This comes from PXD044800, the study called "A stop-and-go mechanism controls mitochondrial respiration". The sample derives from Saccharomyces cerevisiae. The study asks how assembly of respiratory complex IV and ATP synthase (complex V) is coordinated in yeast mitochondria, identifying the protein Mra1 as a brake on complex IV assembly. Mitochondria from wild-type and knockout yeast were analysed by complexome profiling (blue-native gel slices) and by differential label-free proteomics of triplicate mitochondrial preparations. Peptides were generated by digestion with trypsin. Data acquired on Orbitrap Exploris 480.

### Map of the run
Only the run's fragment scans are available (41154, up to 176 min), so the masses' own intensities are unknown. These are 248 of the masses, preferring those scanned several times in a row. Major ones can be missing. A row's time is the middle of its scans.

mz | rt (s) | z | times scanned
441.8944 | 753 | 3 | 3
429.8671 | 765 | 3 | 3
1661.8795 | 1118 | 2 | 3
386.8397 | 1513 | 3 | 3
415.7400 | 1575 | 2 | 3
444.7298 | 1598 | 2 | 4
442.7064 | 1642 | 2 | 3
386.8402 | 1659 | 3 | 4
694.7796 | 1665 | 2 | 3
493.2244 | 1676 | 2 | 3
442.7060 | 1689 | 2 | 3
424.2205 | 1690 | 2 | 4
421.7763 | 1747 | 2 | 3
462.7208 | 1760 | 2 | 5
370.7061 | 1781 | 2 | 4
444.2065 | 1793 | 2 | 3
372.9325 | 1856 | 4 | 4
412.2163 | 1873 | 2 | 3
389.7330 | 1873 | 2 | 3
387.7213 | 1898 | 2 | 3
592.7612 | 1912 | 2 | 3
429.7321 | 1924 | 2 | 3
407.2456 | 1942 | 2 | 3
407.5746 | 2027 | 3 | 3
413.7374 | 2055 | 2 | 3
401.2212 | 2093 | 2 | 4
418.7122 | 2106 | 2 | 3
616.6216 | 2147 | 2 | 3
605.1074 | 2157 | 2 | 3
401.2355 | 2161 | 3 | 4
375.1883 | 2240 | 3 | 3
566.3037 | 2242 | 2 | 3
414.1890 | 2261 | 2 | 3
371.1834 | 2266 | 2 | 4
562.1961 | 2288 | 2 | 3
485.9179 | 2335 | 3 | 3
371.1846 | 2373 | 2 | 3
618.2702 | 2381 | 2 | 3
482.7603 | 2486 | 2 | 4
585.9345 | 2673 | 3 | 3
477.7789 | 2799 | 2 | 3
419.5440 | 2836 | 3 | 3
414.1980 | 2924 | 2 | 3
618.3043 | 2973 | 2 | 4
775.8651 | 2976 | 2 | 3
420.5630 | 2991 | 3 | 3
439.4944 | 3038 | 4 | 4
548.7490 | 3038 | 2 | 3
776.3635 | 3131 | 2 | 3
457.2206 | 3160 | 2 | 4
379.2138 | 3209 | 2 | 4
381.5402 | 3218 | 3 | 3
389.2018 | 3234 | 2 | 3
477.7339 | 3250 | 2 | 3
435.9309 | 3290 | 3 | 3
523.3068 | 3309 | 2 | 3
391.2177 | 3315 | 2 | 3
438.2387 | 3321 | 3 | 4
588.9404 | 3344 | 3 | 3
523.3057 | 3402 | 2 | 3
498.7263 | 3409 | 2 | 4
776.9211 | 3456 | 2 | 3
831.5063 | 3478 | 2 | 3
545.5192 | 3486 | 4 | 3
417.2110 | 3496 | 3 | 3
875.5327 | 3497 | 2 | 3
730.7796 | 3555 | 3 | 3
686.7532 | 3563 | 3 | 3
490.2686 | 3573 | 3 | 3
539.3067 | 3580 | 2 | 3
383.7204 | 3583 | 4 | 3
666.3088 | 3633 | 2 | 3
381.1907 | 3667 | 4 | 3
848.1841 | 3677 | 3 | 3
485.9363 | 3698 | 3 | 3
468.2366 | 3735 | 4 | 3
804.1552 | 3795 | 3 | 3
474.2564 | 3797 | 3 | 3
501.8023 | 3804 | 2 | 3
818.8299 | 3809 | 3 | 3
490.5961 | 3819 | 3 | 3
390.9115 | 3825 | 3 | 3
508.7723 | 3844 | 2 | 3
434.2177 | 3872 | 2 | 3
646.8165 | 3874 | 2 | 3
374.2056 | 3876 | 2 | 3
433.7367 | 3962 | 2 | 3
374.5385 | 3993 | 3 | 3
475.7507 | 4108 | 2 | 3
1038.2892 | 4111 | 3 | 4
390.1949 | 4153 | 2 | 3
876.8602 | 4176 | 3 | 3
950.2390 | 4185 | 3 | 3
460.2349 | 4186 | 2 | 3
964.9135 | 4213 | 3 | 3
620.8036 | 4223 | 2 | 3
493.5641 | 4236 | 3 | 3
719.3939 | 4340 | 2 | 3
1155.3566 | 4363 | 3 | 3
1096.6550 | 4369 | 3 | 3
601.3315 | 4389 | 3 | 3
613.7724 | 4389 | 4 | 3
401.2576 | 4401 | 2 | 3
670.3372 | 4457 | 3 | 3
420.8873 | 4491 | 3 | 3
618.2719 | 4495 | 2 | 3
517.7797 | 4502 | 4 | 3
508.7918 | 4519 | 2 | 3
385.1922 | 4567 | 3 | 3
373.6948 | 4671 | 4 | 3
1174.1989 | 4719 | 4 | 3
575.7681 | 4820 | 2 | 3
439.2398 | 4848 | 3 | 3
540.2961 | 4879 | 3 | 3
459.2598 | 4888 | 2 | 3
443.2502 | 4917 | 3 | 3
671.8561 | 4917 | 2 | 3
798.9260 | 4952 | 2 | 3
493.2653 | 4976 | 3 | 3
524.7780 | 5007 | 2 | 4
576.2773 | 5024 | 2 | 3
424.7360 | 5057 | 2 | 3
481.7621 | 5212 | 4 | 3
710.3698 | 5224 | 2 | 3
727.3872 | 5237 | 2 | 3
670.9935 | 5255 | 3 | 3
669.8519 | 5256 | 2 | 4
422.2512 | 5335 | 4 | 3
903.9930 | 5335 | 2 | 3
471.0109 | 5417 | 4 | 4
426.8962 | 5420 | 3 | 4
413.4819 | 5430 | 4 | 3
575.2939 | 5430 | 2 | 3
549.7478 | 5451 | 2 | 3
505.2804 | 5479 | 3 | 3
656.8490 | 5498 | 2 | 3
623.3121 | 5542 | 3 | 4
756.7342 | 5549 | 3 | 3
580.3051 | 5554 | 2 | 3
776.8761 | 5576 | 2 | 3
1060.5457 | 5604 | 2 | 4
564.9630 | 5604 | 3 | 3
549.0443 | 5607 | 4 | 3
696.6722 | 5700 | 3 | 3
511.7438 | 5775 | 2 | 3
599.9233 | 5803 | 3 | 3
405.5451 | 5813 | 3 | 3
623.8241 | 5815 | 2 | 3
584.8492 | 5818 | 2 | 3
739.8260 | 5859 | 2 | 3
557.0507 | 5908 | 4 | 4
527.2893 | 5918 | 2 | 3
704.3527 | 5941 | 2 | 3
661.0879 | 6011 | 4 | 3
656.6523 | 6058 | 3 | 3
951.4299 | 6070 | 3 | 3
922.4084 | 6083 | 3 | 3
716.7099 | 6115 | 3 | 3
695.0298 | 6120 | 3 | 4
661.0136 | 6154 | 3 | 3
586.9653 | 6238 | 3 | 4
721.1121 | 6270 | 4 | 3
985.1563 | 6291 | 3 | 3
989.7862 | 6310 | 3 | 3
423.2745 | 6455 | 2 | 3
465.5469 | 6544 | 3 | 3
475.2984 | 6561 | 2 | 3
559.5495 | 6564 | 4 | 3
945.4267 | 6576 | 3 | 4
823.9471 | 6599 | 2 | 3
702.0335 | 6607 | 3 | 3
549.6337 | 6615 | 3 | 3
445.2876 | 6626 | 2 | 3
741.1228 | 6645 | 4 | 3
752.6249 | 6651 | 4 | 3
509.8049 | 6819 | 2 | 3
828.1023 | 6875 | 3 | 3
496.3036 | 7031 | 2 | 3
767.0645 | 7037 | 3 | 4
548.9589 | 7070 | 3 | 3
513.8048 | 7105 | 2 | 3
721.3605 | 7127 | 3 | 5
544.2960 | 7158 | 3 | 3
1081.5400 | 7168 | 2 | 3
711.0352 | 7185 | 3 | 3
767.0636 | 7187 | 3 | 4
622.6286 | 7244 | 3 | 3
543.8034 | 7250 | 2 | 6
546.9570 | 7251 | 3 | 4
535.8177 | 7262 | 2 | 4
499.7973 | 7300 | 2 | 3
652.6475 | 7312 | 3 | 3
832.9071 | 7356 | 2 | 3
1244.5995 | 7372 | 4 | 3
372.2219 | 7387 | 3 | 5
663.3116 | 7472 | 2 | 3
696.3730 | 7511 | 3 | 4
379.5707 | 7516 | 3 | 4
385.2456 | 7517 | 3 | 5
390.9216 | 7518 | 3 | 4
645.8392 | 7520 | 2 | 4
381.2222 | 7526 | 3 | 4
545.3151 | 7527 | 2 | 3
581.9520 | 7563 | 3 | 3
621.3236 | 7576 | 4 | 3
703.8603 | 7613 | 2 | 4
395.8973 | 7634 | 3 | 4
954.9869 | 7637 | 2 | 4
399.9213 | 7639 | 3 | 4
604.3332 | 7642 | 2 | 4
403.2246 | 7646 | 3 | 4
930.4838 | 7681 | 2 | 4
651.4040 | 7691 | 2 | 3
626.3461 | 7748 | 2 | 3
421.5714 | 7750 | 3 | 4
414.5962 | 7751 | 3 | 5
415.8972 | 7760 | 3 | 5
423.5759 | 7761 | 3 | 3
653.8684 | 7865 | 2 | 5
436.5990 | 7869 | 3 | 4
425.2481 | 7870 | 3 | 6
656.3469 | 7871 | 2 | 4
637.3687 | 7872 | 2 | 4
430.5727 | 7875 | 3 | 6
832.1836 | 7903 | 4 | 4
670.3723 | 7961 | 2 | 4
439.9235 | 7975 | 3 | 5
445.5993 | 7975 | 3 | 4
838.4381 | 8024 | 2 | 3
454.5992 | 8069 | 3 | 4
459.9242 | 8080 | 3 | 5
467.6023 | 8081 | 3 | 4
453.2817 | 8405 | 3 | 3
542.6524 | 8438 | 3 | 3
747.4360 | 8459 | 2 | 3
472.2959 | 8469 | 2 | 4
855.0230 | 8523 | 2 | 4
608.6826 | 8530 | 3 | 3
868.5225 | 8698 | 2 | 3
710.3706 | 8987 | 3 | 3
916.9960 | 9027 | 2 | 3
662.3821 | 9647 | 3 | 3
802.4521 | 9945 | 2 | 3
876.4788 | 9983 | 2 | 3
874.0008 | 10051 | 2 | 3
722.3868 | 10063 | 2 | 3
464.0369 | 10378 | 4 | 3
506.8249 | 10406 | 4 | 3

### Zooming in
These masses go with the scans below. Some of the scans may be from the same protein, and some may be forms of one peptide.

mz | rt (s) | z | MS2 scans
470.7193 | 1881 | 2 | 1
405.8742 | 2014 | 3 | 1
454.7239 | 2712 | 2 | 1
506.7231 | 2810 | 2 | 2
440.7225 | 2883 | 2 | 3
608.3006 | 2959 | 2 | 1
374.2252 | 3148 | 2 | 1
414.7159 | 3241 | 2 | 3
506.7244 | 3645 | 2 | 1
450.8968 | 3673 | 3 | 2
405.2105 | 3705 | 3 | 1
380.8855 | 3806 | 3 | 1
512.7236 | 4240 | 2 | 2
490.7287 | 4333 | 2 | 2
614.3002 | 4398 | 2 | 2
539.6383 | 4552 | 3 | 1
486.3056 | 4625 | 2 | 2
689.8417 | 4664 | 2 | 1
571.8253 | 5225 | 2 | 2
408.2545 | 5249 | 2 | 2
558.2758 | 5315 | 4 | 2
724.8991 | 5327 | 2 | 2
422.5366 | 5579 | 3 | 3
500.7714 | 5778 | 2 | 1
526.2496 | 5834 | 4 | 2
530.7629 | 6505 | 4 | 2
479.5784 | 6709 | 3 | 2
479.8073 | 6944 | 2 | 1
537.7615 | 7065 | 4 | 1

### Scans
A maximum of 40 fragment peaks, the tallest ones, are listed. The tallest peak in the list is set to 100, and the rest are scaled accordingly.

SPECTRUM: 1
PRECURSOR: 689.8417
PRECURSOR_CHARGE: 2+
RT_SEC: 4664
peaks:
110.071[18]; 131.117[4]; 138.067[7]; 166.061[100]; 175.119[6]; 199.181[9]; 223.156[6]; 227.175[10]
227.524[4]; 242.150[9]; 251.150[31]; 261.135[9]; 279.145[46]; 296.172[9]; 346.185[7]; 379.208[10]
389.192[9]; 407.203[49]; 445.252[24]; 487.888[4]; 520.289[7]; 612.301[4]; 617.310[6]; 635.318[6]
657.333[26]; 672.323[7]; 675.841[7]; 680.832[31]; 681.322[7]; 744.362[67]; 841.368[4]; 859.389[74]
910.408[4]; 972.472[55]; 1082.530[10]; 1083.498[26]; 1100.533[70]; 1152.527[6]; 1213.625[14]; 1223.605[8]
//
Peak assignments:
y1 +R	175.119
y3 +NG	346.185
y4 +V	445.252
y6 +PD	657.333
y7 +S	744.362
y8 +D	859.389
y9 +I	972.472
y10 +Q	1100.533
y11 +I	1213.625
b1 +[Formyl]-H	166.061
b2 +I	279.145
b3 +Q	407.203
b4 +I	520.289
b5 +D	635.318
y10-H2O	1082.530
y10-NH3	1083.498
b2-H2O	261.135
b3-H2O	389.192
b5-H2O	617.310
a1	138.067
a2	251.150
a3	379.208
precursor-H2O++	680.832
precursor-NH3++	681.322
internal IQ	242.150
immonium H	110.071
Proposed peptide: [Formyl]-HIQIDSPDVNGR
Estimated confidence: 85%
Other contenders: anything else (15%)

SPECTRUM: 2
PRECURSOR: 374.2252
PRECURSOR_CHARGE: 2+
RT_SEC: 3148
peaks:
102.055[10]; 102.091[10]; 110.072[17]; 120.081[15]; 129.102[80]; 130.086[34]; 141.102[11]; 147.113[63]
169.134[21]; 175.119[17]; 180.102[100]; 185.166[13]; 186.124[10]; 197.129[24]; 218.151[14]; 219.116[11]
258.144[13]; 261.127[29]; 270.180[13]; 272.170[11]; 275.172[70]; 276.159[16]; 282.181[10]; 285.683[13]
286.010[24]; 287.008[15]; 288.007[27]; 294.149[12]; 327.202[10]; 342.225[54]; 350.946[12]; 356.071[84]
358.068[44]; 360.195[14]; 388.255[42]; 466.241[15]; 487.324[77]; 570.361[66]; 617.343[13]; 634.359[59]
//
Peak assignments:
y1 +K	147.113
y2 +A	218.151
y3 +G	275.172
y4 +I	388.255
y5 +V	487.324
y6 +M[Oxidation]	634.359
b2 +LM[Oxidation]	261.127
b3 +V	360.195
y1-H2O	129.102
y1-NH3	130.086
y3-NH3	258.144
y6-CH4SO	570.361
b2-CH4SO	197.129
precursor-CH4SO++	342.225
internal VIG	270.180
Proposed peptide: LM[Oxidation]VIGAK
Estimated confidence: 99%
Other contenders: none

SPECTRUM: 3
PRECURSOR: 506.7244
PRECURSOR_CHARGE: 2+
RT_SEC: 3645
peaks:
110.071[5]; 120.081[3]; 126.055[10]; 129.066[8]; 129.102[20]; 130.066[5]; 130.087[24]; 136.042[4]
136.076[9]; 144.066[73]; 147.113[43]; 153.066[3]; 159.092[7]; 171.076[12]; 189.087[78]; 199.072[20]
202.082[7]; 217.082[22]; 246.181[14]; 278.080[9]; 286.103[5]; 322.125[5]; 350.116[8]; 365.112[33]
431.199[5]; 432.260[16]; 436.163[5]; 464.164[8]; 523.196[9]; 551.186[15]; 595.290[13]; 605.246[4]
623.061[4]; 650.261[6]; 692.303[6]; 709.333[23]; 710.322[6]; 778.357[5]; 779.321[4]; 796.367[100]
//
Peak assignments:
y1 +K	147.113
y2 +V	246.181
y3 +W	432.260
y4 +M[Dioxidation]	595.290
y5 +N	709.333
y6 +S	796.367
b2 +DT	217.082
y1-H2O	129.102
y1-NH3	130.087
y5-NH3	692.303
y6-H2O	778.357
b2-H2O	199.072
b3-H2O	286.103
a2	189.087
internal SN	202.082
internal NM[Dioxidation]	278.080
internal M[Dioxidation]W	350.116
internal SNM[Dioxidation]	365.112
immonium W	159.092
Proposed peptide: DTSNM[Dioxidation]WVK
Estimated confidence: 85%
Other contenders: DTSNMW[Dioxidation]VK (5%)

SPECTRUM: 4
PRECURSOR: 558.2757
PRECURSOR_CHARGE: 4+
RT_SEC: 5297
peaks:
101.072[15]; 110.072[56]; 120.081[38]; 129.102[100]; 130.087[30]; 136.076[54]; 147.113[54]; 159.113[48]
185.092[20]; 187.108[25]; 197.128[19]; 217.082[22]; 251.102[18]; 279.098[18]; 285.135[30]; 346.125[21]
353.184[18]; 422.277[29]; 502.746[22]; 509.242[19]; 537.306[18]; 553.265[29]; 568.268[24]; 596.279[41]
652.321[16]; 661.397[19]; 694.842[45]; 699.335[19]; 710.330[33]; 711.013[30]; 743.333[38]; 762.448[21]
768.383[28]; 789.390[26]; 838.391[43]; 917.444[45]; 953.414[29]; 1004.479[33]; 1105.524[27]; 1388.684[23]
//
Peak assignments:
y1 +K	147.113
y3 +FK	422.277
y4 +D	537.306
y5 +D	652.321
y6 +H	789.390
y8 +GA	917.444
y9 +S	1004.479
y9++	502.746
y10 +T	1105.524
y10++	553.265
y13 +PSV	1388.684
y13++	694.842
y14++ +F	768.383
y19+++	711.013
b2 +VS	187.108
y1-H2O	129.102
y1-NH3	130.087
b16-H2O++	838.391
a2	159.113
internal PS	185.092
internal SE	217.082
internal HF	285.135
internal SEE	346.125
immonium H	110.072
immonium F	120.081
Proposed peptide: VSEELHFPSVTSGAHDDFKK
Estimated confidence: 99%
Other contenders: none

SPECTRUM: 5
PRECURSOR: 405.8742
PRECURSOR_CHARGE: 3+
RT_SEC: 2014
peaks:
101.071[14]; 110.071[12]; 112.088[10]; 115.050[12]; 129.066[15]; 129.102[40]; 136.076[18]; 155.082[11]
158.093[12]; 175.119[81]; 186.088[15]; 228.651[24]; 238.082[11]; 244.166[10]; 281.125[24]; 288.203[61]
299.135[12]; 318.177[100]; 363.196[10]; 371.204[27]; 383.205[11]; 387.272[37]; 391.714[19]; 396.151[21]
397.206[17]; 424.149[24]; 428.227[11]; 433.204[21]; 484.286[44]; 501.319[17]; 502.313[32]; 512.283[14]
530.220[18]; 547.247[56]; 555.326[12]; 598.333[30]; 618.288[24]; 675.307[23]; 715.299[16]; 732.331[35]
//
Peak assignments:
y1 +R	175.119
y2 +E[Methyl]	318.177
y3 +D	433.204
y4 +N	547.247
y5 +A	618.288
y6 +G	675.307
y7 +G	732.331
b5	371.204
b6 +L	484.286
b8 +GG	598.333
y1-NH3	158.093
y4-NH3	530.220
y7-NH3	715.299
b10-H2O++	383.205
internal GA-CO	101.071
internal GG	115.050
internal GA	129.066
internal AN	186.088
immonium R-NH3	112.088
Proposed peptide: GKGGALGGANDE[Methyl]R
Estimated confidence: 90%
Other contenders: none

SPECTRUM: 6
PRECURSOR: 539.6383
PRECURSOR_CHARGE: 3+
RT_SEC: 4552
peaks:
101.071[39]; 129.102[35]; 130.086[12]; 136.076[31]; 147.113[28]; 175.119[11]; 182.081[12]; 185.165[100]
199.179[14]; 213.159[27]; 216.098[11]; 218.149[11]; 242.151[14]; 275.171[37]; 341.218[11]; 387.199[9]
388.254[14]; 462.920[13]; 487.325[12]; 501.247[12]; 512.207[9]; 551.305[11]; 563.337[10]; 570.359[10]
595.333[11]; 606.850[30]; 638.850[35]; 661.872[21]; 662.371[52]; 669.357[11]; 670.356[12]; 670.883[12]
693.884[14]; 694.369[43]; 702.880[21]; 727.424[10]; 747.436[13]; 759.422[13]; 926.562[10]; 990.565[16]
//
Against scan 2, the neutral mass is about 869.46 Da heavier. Recurring here: scan 2's y1, y2, y3, y4 and y5.
Peak assignments:
y1 +K	147.113
y2 +A	218.149
y3 +G	275.171
y4 +I	388.254
y5 +V	487.325
y7 +LM[Oxidation]	747.436
y9 +DK	990.565
y11++ +AQ	595.333
y12++ +S	638.850
y13++ +Q	702.880
y14++ +L	759.422
b2 +VL	213.159
b3 +Q	341.218
y1-H2O	129.102
y1-NH3	130.086
y6-CH4SO	570.359
y9-CH4SO	926.562
y10-NH3++	551.305
y11-CH4SO++	563.337
y12-CH4SO++	606.850
y13-CH4SO++	670.883
y13-NH3++	694.369
y14-CH4SO++	727.424
a2	185.165
internal QS	216.098
internal LQ	242.151
immonium Q	101.071
Proposed peptide: VLQSAQDKLM[Oxidation]VIGAK
Estimated confidence: 99%
Other contenders: none

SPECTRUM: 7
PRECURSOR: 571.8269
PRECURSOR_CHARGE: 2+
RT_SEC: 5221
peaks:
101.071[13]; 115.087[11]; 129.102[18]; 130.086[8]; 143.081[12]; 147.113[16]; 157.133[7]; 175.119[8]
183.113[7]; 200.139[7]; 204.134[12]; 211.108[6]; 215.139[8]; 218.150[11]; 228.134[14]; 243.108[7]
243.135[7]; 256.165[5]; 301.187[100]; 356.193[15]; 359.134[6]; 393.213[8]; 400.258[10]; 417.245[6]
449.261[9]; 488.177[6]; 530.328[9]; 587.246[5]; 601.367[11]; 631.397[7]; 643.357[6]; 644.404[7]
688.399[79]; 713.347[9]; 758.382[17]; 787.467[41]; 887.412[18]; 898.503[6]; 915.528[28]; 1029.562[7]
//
Peak assignments:
y1 +K	147.113
y2 +A	218.150
y6	644.404
b2 +NL	228.134
b6	713.347
y1-H2O	129.102
y1-NH3	130.086
y8-H2O++	449.261
b2-NH3	211.108
a2	200.139
Proposed peptide: NLDK[Formyl]VDLVAK
Estimated confidence: 85%
Other contenders: anything else (15%)

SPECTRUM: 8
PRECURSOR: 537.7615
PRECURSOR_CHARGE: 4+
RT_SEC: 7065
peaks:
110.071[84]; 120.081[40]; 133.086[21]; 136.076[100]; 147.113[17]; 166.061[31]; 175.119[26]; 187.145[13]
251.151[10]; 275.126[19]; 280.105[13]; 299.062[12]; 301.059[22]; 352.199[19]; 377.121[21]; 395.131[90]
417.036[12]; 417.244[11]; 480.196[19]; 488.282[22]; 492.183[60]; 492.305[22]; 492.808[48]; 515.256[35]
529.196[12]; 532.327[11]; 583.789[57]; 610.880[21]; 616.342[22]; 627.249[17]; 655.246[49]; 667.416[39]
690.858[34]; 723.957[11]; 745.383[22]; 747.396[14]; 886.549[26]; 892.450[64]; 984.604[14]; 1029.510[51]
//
Peak assignments:
y1 +R	175.119
y3 +IE	417.244
y4 +A	488.282
y5 +Q	616.342
y6 +E	745.383
y7 +F	892.450
y8 +H	1029.510
y8++	515.256
y9++ +H	583.789
y11++ +TI	690.858
y12++ +I	747.396
b1 +[Formyl]-H	166.061
b2 +N	280.105
b3 +D	395.131
b4 +P	492.183
b5 +Y	655.246
b3-H2O	377.121
a5	627.249
internal IH	251.151
internal HH	275.126
internal TIH	352.199
immonium H	110.071
immonium F	120.081
immonium Y	136.076
Proposed peptide: [Formyl]-HNDPYITIHHFEQAIER
Estimated confidence: 85%
Other contenders: anything else (15%)

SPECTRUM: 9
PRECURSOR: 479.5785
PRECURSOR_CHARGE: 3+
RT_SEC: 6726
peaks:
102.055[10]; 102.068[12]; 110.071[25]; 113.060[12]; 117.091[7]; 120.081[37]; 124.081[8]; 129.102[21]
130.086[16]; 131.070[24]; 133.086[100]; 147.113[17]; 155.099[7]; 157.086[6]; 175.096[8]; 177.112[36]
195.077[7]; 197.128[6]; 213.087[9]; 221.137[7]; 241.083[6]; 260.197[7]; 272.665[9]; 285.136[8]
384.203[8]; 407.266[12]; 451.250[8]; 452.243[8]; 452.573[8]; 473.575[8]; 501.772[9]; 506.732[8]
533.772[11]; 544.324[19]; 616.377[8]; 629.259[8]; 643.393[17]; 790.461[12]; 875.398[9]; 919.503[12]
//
Peak assignments:
y1 +K	147.113
y2 +L	260.197
y3 +F	407.266
y4 +H	544.324
y4++	272.665
y5 +V	643.393
y6 +F	790.461
y7 +E	919.503
y8++ +M[Oxidation]	533.772
y1-H2O	129.102
y1-NH3	130.086
y7-H2O++	451.250
y8-CH4SO++	501.772
b2-NH3	241.083
b5-H2O	629.259
b7-H2O	875.398
b8-H2O++	506.732
precursor-H2O+++	473.575
internal HF	285.136
internal FVH	384.203
immonium E	102.055
immonium H	110.071
immonium F	120.081
Proposed peptide: QEIM[Oxidation]EFVHFLK
Estimated confidence: 99%
Other contenders: none

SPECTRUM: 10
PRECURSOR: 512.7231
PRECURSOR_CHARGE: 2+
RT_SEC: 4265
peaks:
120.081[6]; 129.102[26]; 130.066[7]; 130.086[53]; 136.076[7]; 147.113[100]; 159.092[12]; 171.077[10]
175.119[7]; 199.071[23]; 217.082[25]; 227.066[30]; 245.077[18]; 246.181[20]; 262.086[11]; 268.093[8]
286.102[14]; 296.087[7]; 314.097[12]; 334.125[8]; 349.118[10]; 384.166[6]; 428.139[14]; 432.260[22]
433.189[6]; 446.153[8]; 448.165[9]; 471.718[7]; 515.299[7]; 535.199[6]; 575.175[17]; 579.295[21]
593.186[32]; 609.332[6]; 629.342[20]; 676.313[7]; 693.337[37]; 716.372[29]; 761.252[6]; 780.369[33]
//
Against scan 3, this peptide measures about 12.00 Da heavier. Shared peaks include scan 3's y1, y2 and y3.
Peak assignments:
y1 +K	147.113
y2 +V	246.181
y3 +W	432.260
y4 +M[Oxidation]	579.295
y5 +N	693.337
y6 +S	780.369
b2 +[Formyl]-DT	245.077
b4 +SN	446.153
b5 +M[Oxidation]	593.186
y1-H2O	129.102
y1-NH3	130.086
y4-CH4SO	515.299
y5-CH4SO	629.342
y5-NH3	676.313
y6-CH4SO	716.372
b2-H2O	227.066
b3-H2O	314.097
b4-H2O	428.139
b5-H2O	575.175
b6-H2O	761.252
a2	217.082
internal NM[Oxidation]	262.086
internal M[Oxidation]W	334.125
internal SNM[Oxidation]	349.118
internal M[Oxidation]WV	433.189
internal NM[Oxidation]W	448.165
internal SNM[Oxidation]W	535.199
immonium W	159.092
Proposed peptide: [Formyl]-DTSNM[Oxidation]WVK
Estimated confidence: 90%
Other contenders: none

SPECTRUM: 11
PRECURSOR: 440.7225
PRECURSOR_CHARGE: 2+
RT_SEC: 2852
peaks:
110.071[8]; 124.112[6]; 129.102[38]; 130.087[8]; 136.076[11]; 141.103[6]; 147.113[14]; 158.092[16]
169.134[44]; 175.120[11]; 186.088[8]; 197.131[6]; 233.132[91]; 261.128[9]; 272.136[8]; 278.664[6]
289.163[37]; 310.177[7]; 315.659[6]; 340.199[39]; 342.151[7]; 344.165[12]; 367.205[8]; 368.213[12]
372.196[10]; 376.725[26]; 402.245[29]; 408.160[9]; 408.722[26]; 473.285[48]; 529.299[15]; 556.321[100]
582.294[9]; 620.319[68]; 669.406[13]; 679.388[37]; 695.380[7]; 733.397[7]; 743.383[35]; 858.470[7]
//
Peak assignments:
y1 +R	175.120
y3 +GG	289.163
y4 +L	402.245
y5 +A	473.285
y6 +M[Oxidation]	620.319
y7 +I	733.397
y7++	367.205
b2 +M[Oxidation]I	261.128
b3 +M[Oxidation]	408.160
y1-NH3	158.092
y3-NH3	272.136
y6-CH4SO	556.321
y7-CH4SO	669.406
b2-CH4SO	197.131
b3-CH4SO	344.165
a2	233.132
precursor-CH4SO++	408.722
Proposed peptide: M[Oxidation]IM[Oxidation]ALGGR
Estimated confidence: 99%
Other contenders: none

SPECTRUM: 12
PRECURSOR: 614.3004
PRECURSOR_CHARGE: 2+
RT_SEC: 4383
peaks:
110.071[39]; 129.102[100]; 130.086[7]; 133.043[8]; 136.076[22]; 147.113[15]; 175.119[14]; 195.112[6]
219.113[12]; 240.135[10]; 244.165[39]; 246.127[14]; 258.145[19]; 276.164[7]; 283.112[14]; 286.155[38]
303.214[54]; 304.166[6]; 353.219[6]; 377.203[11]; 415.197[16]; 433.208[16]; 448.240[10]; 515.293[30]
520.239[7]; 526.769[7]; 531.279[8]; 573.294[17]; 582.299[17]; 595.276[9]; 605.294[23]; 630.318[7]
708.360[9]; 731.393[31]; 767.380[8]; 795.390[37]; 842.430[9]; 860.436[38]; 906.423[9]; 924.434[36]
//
Peak assignments:
y1 +K	147.113
y3 +TE	377.203
y4 +A	448.240
y5 +M[Oxidation]	595.276
y6 +L	708.360
y7 +S	795.390
y8 +E	924.434
y9++ +K	526.769
b2 +[Formyl]-FK	304.166
b3 +E	433.208
b4 +S	520.239
y1-H2O	129.102
y1-NH3	130.086
y2-H2O	258.145
y5-CH4SO	531.279
y7-CH4SO	731.393
y8-CH4SO	860.436
y8-H2O	906.423
b2-H2O	286.155
b3-H2O	415.197
precursor-CH4SO++	582.299
precursor-H2O++	605.294
Proposed peptide: [Formyl]-FKESLM[Oxidation]ATEK
Estimated confidence: 90%
Other contenders: none

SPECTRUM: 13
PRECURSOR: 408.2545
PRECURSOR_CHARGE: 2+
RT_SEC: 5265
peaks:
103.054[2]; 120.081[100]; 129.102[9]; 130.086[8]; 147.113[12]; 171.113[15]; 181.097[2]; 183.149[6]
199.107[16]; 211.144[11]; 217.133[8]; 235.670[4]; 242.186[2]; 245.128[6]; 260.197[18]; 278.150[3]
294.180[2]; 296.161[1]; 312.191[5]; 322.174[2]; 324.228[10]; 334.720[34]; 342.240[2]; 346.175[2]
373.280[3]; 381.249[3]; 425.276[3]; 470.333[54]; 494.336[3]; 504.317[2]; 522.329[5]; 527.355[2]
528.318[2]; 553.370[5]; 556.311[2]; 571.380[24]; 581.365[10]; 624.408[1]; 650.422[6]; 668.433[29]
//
Peak assignments:
y1 +K	147.113
y2 +L	260.197
y3 +I	373.280
y4 +P	470.333
y4++	235.670
y5 +T	571.380
y6 +P	668.433
y6++	334.720
b2 +FP	245.128
b3 +T	346.175
b5 +PI	556.311
y1-H2O	129.102
y1-NH3	130.086
y2-H2O	242.186
y5-H2O	553.370
y6-H2O	650.422
a2	217.133
a5	528.318
internal PT-CO	171.113
internal PT-H2O	181.097
internal PI-CO	183.149
internal PT	199.107
internal PI	211.144
internal PTP-H2O	278.150
internal TPI-H2O	294.180
internal PTP	296.161
internal TPI	312.191
internal PIL	324.228
internal TPIL	425.276
internal PTPIL	522.329
immonium F	120.081
Proposed peptide: FPTPILK
Estimated confidence: 99%
Other contenders: none

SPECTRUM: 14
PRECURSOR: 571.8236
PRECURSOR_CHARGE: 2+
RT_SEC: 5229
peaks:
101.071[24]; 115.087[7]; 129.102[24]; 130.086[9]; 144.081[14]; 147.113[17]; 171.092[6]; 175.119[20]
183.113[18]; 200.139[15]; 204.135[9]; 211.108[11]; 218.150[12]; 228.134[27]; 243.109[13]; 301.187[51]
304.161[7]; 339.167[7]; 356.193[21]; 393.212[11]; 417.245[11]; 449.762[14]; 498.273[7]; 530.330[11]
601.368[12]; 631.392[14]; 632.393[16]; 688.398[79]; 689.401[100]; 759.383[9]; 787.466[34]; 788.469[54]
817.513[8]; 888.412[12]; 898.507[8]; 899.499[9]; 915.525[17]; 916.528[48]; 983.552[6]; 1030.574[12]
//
Peak assignments:
y1 +K	147.113
y2 +A	218.150
y8	915.525
b2 +NL	228.134
y1-H2O	129.102
y1-NH3	130.086
b2-NH3	211.108
a2	200.139
Proposed peptide: NLDK[Formyl]VDLVAK
Estimated confidence: 35%
Other contenders: anything else (65%)

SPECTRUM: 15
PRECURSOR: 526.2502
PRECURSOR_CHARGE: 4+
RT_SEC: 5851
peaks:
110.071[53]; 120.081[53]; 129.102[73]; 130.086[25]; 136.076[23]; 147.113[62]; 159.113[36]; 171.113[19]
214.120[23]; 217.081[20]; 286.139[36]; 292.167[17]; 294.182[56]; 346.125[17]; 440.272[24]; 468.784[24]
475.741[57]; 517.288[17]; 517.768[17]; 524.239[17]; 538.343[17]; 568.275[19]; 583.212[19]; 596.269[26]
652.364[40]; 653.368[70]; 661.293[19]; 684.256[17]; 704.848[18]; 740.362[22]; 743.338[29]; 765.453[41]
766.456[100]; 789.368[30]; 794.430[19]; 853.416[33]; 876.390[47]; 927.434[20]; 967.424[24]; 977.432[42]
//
Relative to scan 4, the neutral mass is about 128.10 Da lighter. The peaks in common include that scan's y1. Moved by the same mass: that scan's y3 to 294.182 (y2 here), y6 to 661.293 (y5 here), y9 to 876.390 (y8 here), y10 to 977.432 (y9 here).
Peak assignments:
y1 +K	147.113
y2 +F	294.182
y4 +DD	524.239
y5 +H	661.293
y7 +GA	789.368
y8 +S	876.390
y9 +T	977.432
y1-H2O	129.102
y1-NH3	130.086
a2	159.113
internal SEE	346.125
immonium H	110.071
immonium F	120.081
Proposed peptide: VSEELHFPSVTSGAHDDFK
Estimated confidence: 90%
Other contenders: none

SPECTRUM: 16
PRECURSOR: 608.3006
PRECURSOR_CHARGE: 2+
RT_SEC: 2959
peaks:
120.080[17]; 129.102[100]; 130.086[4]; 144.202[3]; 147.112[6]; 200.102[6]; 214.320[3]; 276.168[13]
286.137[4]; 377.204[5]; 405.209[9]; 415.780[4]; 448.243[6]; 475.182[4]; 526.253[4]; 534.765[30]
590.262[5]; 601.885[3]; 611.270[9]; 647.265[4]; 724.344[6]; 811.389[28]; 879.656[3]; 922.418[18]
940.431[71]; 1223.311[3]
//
Relative to scan 12, this peptide measures about 12.00 Da lighter. Recurring here: that scan's y1, y3 and y4.
Peak assignments:
y1 +K	147.112
y3 +TE	377.204
y4 +A	448.243
y5 +M[Dioxidation]	611.270
y6 +L	724.344
y7 +S	811.389
y9++ +KE	534.765
b2 +FK	276.168
b3 +E	405.209
b8	940.431
y1-H2O	129.102
y1-NH3	130.086
y9-NH3++	526.253
b8-H2O	922.418
immonium F	120.080
Proposed peptide: FKESLM[Dioxidation]ATEK
Estimated confidence: 90%
Other contenders: none

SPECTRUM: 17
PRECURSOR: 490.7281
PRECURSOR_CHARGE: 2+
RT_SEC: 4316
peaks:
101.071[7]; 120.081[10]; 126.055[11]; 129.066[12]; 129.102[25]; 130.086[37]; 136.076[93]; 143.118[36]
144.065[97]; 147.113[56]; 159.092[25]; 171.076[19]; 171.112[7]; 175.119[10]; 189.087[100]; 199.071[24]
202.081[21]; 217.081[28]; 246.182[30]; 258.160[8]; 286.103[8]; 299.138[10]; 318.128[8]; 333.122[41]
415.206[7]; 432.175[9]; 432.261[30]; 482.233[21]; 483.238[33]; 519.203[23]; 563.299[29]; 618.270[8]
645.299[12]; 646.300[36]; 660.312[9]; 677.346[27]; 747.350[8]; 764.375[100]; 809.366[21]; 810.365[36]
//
Relative to scan 3, the neutral mass is about 31.99 Da lighter. The peaks in common include that scan's b2, y1, y2 and y3. Shifted by that mass: scan 3's y4 to 563.299, y5 to 677.346, y6 to 764.375.
Peak assignments:
y1 +K	147.113
y2 +V	246.182
y3 +W	432.261
y4 +M	563.299
y5 +N	677.346
y6 +S	764.375
b2 +DT	217.081
y1-H2O	129.102
y1-NH3	130.086
y5-NH3	660.312
y6-NH3	747.350
b2-H2O	199.071
b3-H2O	286.103
a2	189.087
internal SN	202.081
internal MW	318.128
internal SNM	333.122
internal SNMW	519.203
immonium W	159.092
Proposed peptide: DTSNMWVK
Estimated confidence: 99%
Other contenders: none

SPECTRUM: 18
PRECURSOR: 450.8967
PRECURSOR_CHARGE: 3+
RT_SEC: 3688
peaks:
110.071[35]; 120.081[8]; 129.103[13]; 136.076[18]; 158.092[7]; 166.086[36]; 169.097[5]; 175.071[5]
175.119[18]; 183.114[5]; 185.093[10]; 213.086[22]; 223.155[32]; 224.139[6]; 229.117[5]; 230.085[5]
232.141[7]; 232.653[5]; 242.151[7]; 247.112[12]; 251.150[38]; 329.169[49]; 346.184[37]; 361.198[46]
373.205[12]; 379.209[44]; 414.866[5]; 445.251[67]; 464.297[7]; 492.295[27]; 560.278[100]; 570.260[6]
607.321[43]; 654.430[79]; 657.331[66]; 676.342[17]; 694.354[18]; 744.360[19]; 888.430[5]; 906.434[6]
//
Compared with scan 1, this peptide measures about 28.00 Da lighter. Recurring here: scan 1's y1, y3, y4, y6 and y7. Shifted by that mass: that scan's b2 to 251.150, b3 to 379.209, b4 to 492.295, b5 to 607.321.
Peak assignments:
y1 +R	175.119
y2 +G	232.141
y3 +N	346.184
y4 +V	445.251
y5 +D	560.278
y6 +P	657.331
y6++	329.169
y7 +S	744.360
b2 +HI	251.150
b3 +Q	379.209
b4 +I	492.295
b5 +D	607.321
b6 +S	694.354
b8 +PD	906.434
y1-NH3	158.092
b3-H2O	361.198
b6-H2O	676.342
b8-H2O	888.430
a2	223.155
a4	464.297
internal SP	185.093
internal PD	213.086
internal ID	229.117
internal IQ	242.151
immonium H	110.071
Proposed peptide: HIQIDSPDVNGR
Estimated confidence: 99%
Other contenders: none

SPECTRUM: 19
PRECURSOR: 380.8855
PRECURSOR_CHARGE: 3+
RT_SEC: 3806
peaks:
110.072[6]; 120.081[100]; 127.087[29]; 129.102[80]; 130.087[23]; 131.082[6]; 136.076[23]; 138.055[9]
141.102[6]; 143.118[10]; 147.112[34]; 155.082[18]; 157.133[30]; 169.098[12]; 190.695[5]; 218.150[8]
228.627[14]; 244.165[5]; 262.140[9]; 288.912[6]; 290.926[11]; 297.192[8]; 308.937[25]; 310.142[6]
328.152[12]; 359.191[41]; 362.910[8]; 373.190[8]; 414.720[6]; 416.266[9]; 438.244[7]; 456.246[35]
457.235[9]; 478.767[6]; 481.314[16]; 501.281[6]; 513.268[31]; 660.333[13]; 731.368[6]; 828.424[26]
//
Peak assignments:
y1 +K	147.112
y2 +D	262.140
y3 +P	359.191
y4 +P	456.246
y4++	228.627
y5 +G	513.268
y6 +F	660.333
y7 +A	731.368
y8 +P	828.424
y8++	414.720
y9++ +K	478.767
b5	481.314
y1-H2O	129.102
y1-NH3	130.087
a2	157.133
internal GP-CO	127.087
internal PA-CO	141.102
internal GP	155.082
internal PA	169.098
internal KPA	297.192
internal PPD	310.142
internal PAFG	373.190
immonium F	120.081
Proposed peptide: ALKPAFGPPDK
Estimated confidence: 99%
Other contenders: none

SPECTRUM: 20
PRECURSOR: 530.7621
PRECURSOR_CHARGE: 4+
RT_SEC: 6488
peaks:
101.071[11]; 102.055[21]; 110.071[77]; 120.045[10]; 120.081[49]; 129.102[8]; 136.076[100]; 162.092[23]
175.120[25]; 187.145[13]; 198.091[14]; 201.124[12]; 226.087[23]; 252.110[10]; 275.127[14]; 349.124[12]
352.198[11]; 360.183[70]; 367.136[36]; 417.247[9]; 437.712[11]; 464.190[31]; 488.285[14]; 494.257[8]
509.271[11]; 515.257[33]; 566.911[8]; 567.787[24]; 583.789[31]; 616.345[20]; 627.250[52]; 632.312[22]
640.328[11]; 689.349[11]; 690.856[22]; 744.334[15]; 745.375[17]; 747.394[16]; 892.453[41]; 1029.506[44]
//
Compared with scan 8, this peptide measures about 28.00 Da lighter. Recurring here: that scan's y5, y6, y7, y8, y8++, y9++, y11++ and y12++. Moved by the same mass: scan 8's b2 to 252.110, b3 to 367.136, b4 to 464.190, b5 to 627.250.
Peak assignments:
y1 +R	175.120
y3 +IE	417.247
y4 +A	488.285
y5 +Q	616.345
y6 +E	745.375
y7 +F	892.453
y8 +H	1029.506
y8++	515.257
y9++ +H	583.789
y10++ +I	640.328
y11++ +T	690.856
y12++ +I	747.394
b2 +HN	252.110
b3 +D	367.136
b4 +P	464.190
b5 +Y	627.250
b3-H2O	349.124
b12-NH3++	744.334
internal HH	275.127
internal TIH	352.198
immonium Q	101.071
immonium E	102.055
immonium H	110.071
immonium F	120.081
immonium Y	136.076
Proposed peptide: HNDPYITIHHFEQAIER
Estimated confidence: 99%
Other contenders: none

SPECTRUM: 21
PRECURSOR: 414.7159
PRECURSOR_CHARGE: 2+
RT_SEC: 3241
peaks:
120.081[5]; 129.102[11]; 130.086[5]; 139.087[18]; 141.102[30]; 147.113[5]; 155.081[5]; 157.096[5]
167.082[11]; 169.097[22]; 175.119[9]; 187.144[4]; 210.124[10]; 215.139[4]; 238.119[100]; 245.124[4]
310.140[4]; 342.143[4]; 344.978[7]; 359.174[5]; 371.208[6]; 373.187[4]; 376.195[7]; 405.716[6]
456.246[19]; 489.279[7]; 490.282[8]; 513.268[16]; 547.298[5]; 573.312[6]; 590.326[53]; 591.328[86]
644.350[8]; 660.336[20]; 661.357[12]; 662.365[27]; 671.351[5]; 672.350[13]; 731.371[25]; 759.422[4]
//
Compared with scan 19, this peptide measures about 312.22 Da lighter. Recurring here: that scan's y1, y4, y5, y6 and y7. Shifted by that mass: that scan's b5 to 169.097 (b2 here).
Peak assignments:
y1 +K	147.113
y4 +PPD	456.246
y5 +G	513.268
y6 +F	660.336
y7 +A	731.371
b2 +PA	169.097
b4 +FG	373.187
y1-H2O	129.102
y1-NH3	130.086
a2	141.102
internal PPD	310.140
immonium F	120.081
Proposed peptide: PAFGPPDK
Estimated confidence: 99%
Other contenders: none

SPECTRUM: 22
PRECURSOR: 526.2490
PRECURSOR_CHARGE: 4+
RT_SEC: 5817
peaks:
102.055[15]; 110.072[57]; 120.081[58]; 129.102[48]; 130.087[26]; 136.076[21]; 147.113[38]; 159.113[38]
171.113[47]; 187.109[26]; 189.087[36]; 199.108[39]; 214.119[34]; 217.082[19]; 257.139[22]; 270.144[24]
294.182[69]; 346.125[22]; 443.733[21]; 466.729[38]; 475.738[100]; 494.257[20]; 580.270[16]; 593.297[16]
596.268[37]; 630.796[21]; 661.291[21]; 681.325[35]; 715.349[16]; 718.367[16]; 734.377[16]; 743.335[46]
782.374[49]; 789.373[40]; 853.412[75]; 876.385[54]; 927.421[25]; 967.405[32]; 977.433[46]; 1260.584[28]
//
Same precursor as scan 15. The peaks in common include scan 15's y1, y2, y5, y8 and y9.
Peak assignments:
y1 +K	147.113
y2 +F	294.182
y5 +HDD	661.291
y8 +SGA	876.385
y9 +T	977.433
y12 +PSV	1260.584
y12++	630.796
b2 +VS	187.109
y1-H2O	129.102
y1-NH3	130.087
a2	159.113
internal SEE	346.125
immonium E	102.055
immonium H	110.072
immonium F	120.081
Proposed peptide: VSEELHFPSVTSGAHDDFK
Estimated confidence: 90%
Other contenders: none

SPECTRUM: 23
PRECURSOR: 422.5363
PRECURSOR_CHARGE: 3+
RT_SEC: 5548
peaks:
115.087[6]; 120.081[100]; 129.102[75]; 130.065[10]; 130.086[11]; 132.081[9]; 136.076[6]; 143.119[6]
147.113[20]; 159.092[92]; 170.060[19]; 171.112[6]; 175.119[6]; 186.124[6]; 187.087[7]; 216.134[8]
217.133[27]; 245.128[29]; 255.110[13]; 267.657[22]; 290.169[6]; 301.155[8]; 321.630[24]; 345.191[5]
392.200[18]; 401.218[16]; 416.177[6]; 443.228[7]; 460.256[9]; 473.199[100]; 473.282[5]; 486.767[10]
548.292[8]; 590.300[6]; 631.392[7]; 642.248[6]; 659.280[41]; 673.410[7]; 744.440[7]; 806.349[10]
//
Peak assignments:
y1 +K	147.113
y3 +GD[Dehydrated]	301.155
y4 +D	416.177
y5 +G	473.199
y6 +W	659.280
y7 +F	806.349
b2 +SK	216.134
b4 +PF	460.256
y1-H2O	129.102
y1-NH3	130.086
y6-NH3	642.248
y6-NH3++	321.630
b4-NH3	443.228
b5-NH3	590.300
internal PF-CO	217.133
internal PF	245.128
internal PFF	392.200
immonium F	120.081
immonium W	159.092
Proposed peptide: SKPFFWGDGD[Dehydrated]K
Estimated confidence: 70%
Other contenders: SKPFFWGD[Dehydrated]GDK (20%)

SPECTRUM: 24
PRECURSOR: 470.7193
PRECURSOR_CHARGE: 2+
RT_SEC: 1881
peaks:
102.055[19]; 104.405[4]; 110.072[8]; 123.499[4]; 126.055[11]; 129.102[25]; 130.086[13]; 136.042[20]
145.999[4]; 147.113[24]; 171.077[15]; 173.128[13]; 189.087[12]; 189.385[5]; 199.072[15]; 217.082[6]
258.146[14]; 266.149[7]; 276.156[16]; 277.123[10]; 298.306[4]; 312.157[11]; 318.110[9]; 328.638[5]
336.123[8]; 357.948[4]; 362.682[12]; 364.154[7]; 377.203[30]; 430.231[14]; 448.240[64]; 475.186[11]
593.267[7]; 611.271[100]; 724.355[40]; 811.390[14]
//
Relative to scan 16, the neutral mass is about 275.16 Da lighter. The peaks in common include scan 16's y1, y3, y4, y5, y6 and y7.
Peak assignments:
y1 +K	147.113
y2 +E	276.156
y3 +T	377.203
y4 +A	448.240
y5 +M[Dioxidation]	611.271
y6 +L	724.355
y6++	362.682
y7 +S	811.390
b2 +ES	217.082
y1-H2O	129.102
y1-NH3	130.086
y2-H2O	258.146
y4-H2O	430.231
y5-H2O	593.267
b2-H2O	199.072
b3-H2O	312.157
b4-H2O	475.186
a1	102.055
a2	189.087
internal LM[Dioxidation]	277.123
internal M[Dioxidation]AT-H2O	318.110
internal M[Dioxidation]AT	336.123
internal SLM[Dioxidation]	364.154
Proposed peptide: ESLM[Dioxidation]ATEK
Estimated confidence: 90%
Other contenders: none

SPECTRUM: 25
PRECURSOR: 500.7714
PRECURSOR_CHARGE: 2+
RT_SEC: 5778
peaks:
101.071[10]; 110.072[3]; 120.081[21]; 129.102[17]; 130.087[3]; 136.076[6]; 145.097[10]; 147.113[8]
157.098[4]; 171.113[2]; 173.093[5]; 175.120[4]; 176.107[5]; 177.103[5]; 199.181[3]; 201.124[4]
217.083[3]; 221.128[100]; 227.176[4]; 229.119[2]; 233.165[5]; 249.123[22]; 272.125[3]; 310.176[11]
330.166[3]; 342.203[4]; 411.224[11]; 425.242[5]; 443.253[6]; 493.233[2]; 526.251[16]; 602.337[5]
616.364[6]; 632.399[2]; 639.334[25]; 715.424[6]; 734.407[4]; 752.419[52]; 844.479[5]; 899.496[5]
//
Peak assignments:
y1 +K	147.113
y2 +Y	310.176
y3 +T	411.224
y4 +D	526.251
y5 +I	639.334
y6 +L	752.419
y7 +F	899.496
b2 +TF	249.123
y1-H2O	129.102
y1-NH3	130.087
y6-H2O	734.407
a2	221.128
internal LI-CO	199.181
internal ID-CO	201.124
internal DT	217.083
internal LI	227.176
internal ID	229.119
internal IDT	330.166
internal LID	342.203
internal LIDT	443.253
internal IDTY	493.233
immonium F	120.081
immonium Y	136.076
Proposed peptide: TFLIDTYK
Estimated confidence: 99%
Other contenders: none

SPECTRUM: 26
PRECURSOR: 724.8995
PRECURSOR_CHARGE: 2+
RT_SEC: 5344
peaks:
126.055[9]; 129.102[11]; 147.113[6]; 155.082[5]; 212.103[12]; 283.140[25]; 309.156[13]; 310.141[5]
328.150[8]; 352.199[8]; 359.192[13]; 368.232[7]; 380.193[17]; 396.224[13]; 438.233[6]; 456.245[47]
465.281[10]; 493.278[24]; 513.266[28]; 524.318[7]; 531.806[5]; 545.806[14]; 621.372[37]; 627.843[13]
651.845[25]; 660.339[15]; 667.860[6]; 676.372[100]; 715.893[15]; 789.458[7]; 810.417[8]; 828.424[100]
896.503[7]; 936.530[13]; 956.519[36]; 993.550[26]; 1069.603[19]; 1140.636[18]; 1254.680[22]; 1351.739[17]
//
Against scan 19, this peptide measures about 308.15 Da heavier. Shared peaks include scan 19's y1, y3, y4, y5, y6 and y8. Shifted by that mass: scan 19's b5 to 789.458 (b8 here).
Peak assignments:
y1 +K	147.113
y3 +PD	359.192
y4 +P	456.245
y5 +G	513.266
y6 +F	660.339
y8 +PA	828.424
y9 +K	956.519
y10 +L	1069.603
y11 +A	1140.636
y12 +N	1254.680
y12++	627.843
y13 +P	1351.739
y13++	676.372
b3 +PPN	309.156
b4 +A	380.193
b5 +L	493.278
b6 +K	621.372
b8 +PA	789.458
b9 +F	936.530
b10 +G	993.550
b11++ +P	545.806
b13++ +PD	651.845
y1-H2O	129.102
y4-H2O	438.233
y8-H2O	810.417
y13-NH3++	667.860
a4	352.199
a5	465.281
precursor-H2O++	715.893
internal GP	155.082
internal PN	212.103
internal PNA	283.140
internal PPD	310.141
internal PNAL	396.224
internal PNALK	524.318
Proposed peptide: PPNALKPAFGPPDK
Estimated confidence: 99%
Other contenders: none

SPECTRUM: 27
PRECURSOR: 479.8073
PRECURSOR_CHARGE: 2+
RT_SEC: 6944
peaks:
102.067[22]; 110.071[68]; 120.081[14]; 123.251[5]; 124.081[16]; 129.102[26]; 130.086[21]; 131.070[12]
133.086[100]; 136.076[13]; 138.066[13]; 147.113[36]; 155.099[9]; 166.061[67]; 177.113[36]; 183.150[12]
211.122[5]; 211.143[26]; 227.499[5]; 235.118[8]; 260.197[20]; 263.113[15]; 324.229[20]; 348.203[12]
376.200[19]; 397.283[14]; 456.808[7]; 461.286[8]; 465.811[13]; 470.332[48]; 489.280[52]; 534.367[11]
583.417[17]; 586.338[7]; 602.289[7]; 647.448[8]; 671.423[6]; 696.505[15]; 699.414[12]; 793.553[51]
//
Peak assignments:
y1 +K	147.113
y2 +L	260.197
y4 +PL	470.332
y5 +L	583.417
y6 +L	696.505
y7 +P	793.553
y7++	397.283
b1 +[Formyl]-H	166.061
b2 +P	263.113
b3 +L	376.200
b4 +L	489.280
b5 +P	586.338
b6 +L	699.414
y1-H2O	129.102
y1-NH3	130.086
a1	138.066
a2	235.118
a3	348.203
a4	461.286
a6	671.423
internal PL-CO	183.150
internal PL	211.143
internal PLL	324.229
internal PLLPL	534.367
internal PLLPLL	647.448
immonium H	110.071
Proposed peptide: [Formyl]-HPLLPLLK
Estimated confidence: 90%
Other contenders: none

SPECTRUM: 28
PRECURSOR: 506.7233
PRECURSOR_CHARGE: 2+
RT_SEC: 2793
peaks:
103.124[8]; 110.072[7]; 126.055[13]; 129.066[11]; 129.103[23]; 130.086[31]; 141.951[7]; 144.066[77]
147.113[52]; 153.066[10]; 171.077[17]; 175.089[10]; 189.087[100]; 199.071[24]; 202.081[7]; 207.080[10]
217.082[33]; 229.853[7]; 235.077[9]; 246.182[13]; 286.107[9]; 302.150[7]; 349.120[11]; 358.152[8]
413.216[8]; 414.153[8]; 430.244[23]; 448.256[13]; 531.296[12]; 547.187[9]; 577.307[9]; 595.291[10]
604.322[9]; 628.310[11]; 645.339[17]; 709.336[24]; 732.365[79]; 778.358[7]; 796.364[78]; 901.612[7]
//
Compared with scan 17, this peptide measures about 31.99 Da heavier. Recurring here: that scan's b2, y1 and y2. Shifted by that mass: scan 17's y4 to 595.291, y5 to 709.336, y6 to 796.364.
Peak assignments:
y1 +K	147.113
y2 +V	246.182
y3 +W[Oxidation]	448.256
y4 +M[Oxidation]	595.291
y5 +N	709.336
y6 +S	796.364
b2 +DT	217.082
y1-H2O	129.103
y1-NH3	130.086
y3-H2O	430.244
y4-CH4SO	531.296
y5-CH4SO	645.339
y6-CH4SO	732.365
y6-H2O	778.358
b2-H2O	199.071
b3-H2O	286.107
b5-H2O	547.187
a2	189.087
internal SN	202.081
internal W[Oxidation]V	302.150
internal SNM[Oxidation]	349.120
Proposed peptide: DTSNM[Oxidation]W[Oxidation]VK
Estimated confidence: 90%
Other contenders: none

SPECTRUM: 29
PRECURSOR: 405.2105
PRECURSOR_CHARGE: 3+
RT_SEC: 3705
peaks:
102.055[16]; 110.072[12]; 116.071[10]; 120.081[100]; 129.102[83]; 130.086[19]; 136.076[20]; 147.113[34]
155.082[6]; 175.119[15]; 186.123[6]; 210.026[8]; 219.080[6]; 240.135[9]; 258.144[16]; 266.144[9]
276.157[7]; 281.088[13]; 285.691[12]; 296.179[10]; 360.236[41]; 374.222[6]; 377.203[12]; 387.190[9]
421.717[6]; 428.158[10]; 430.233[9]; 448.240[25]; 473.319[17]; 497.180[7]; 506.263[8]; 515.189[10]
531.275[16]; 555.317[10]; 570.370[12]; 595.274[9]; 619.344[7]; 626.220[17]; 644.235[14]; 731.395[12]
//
Against scan 12, this peptide measures about 13.98 Da lighter. The peaks in common include scan 12's y1, y3, y4 and y5. Moved by the same mass: that scan's b4 to 506.263.
Peak assignments:
y1 +K	147.113
y2 +E	276.157
y3 +T	377.203
y4 +A	448.240
y5 +M[Oxidation]	595.274
b4	506.263
b5 +L	619.344
y1-H2O	129.102
y1-NH3	130.086
y2-H2O	258.144
y4-H2O	430.233
y5-CH4SO	531.275
y7-CH4SO	731.395
immonium E	102.055
immonium F	120.081
Proposed peptide: FKE[Methyl]SLM[Oxidation]ATEK
Estimated confidence: 80%
Other contenders: FK[Methyl]ESLM[Oxidation]ATEK (5%); anything else (15%)

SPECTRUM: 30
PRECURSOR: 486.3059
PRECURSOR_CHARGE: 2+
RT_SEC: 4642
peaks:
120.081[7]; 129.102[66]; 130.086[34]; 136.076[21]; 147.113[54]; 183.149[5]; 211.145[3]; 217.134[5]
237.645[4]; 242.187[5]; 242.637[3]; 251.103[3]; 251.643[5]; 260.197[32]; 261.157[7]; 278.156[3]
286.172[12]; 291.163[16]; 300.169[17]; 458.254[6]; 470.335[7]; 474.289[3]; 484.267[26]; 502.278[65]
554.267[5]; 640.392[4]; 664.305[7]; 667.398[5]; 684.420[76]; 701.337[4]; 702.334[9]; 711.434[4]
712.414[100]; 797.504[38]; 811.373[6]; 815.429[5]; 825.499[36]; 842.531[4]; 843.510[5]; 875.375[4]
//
Compared with scan 13, the neutral mass is about 156.10 Da heavier. Shared peaks include that scan's y1, y2 and y4. Moved by the same mass: that scan's b3 to 502.278 (b4 here), b5 to 712.414 (b6 here).
Peak assignments:
y1 +K	147.113
y2 +L	260.197
y4 +PI	470.335
b4	502.278
b4++	251.643
b5++ +P	300.169
b6 +I	712.414
b7 +L	825.499
y1-H2O	129.102
y1-NH3	130.086
y2-H2O	242.187
b4-H2O	484.267
b4-H2O++	242.637
b5-H2O++	291.163
a6	684.420
a7	797.504
internal PI-CO	183.149
internal PI	211.145
immonium F	120.081
Proposed peptide: RFPTPILK
Estimated confidence: 95%
Other contenders: none

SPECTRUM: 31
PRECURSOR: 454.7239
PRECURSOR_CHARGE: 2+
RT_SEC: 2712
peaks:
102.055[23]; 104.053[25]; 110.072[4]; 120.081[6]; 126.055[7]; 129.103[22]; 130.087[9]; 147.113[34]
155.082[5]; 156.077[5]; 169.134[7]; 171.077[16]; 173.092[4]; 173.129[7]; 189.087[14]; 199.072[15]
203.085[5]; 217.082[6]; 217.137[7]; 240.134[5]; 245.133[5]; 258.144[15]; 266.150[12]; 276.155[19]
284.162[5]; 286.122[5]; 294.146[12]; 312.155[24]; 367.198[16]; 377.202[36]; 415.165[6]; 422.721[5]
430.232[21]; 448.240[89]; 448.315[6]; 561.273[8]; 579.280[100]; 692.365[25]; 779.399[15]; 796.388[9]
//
Compared with scan 24, the neutral mass is about 31.99 Da lighter. Shared peaks include scan 24's b2, y1, y2, y3 and y4. Moved by the same mass: that scan's y5 to 579.280, y6 to 692.365, y7 to 779.399.
Peak assignments:
y1 +K	147.113
y2 +E	276.155
y3 +T	377.202
y4 +A	448.240
y5 +M	579.280
y6 +L	692.365
y7 +S	779.399
b2 +ES	217.082
y1-H2O	129.103
y1-NH3	130.087
y2-H2O	258.144
y4-H2O	430.232
y5-H2O	561.273
b2-H2O	199.072
b3-H2O	312.155
a1	102.055
a2	189.087
internal AT-H2O	155.082
internal AT	173.092
internal MA	203.085
internal LM-CO	217.137
internal LM	245.133
immonium M	104.053
Proposed peptide: ESLMATEK
Estimated confidence: 99%
Other contenders: none

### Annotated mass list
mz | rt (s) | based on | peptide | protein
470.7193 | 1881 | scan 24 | ESLM[Dioxidation]ATEK | COX13
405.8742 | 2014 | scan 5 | GKGGALGGANDE[Methyl]R | AFG3
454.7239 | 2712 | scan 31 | ESLMATEK | COX13
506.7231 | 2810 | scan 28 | DTSNM[Oxidation]W[Oxidation]VK | COX13
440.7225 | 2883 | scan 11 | M[Oxidation]IM[Oxidation]ALGGR | AFG3
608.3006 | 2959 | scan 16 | FKESLM[Dioxidation]ATEK | COX13
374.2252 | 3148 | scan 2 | LM[Oxidation]VIGAK | MRPL11
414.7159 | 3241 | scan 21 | PAFGPPDK | COX13
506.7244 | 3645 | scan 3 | DTSNM[Dioxidation]WVK (site uncertain) | COX13
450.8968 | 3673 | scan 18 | HIQIDSPDVNGR | AFG3
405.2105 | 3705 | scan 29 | FKE[Methyl]SLM[Oxidation]ATEK (site uncertain) | COX13
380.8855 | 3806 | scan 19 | ALKPAFGPPDK | COX13
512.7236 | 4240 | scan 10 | [Formyl]-DTSNM[Oxidation]WVK | COX13
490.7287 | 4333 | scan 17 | DTSNMWVK | COX13
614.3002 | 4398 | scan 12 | [Formyl]-FKESLM[Oxidation]ATEK | COX13
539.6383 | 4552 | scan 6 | VLQSAQDKLM[Oxidation]VIGAK | MRPL11
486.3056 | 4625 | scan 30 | RFPTPILK | ATP18
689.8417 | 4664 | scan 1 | [Formyl]-HIQIDSPDVNGR | AFG3
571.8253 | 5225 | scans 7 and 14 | NLDK[Formyl]VDLVAK | AFG3
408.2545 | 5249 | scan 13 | FPTPILK | ATP18
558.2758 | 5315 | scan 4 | VSEELHFPSVTSGAHDDFKK | AFG3
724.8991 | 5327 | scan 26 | PPNALKPAFGPPDK | COX13
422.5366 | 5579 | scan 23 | SKPFFWGDGD[Dehydrated]K (site uncertain) | COX13
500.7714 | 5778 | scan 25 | TFLIDTYK | MRPL11
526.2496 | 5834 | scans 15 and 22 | VSEELHFPSVTSGAHDDFK | AFG3
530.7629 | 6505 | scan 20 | HNDPYITIHHFEQAIER | AFG3
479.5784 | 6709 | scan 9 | QEIM[Oxidation]EFVHFLK | AFG3
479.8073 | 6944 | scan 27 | [Formyl]-HPLLPLLK | MRPL11
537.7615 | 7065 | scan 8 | [Formyl]-HNDPYITIHHFEQAIER | AFG3

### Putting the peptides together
- Scans 1, 4, 5, 7, 8, 9, 11, 15, 18, 20 and 22: 8 peptides of Mitochondrial inner membrane m-AAA protease component YTA10 (AFG3, P39925). These scans cover residues 298-308, 397-409, 454-465, 519-535, 610-637 and 703-712 of its 761 residues. Scan 14 may belong here too.
- Scans 2, 6, 25 and 27: 4 peptides of Large ribosomal subunit protein uL10m (MRPL11, P36521). These scans cover residues 51-58, 127-134 and 156-170 of its 249 residues.
- Scans 3, 10, 12, 16, 17, 19, 21, 23, 24, 26, 28, 29 and 31: 7 peptides of Cytochrome c oxidase subunit 13, mitochondrial (COX13, P32799). These scans cover residues 14-27, 33-42, 46-53 and 103-113 of its 129 residues.
- Scans 13 and 30: 2 peptides of ATP synthase subunit J, mitochondrial (ATP18, P81450). These scans cover residues 4-11 of its 59 residues.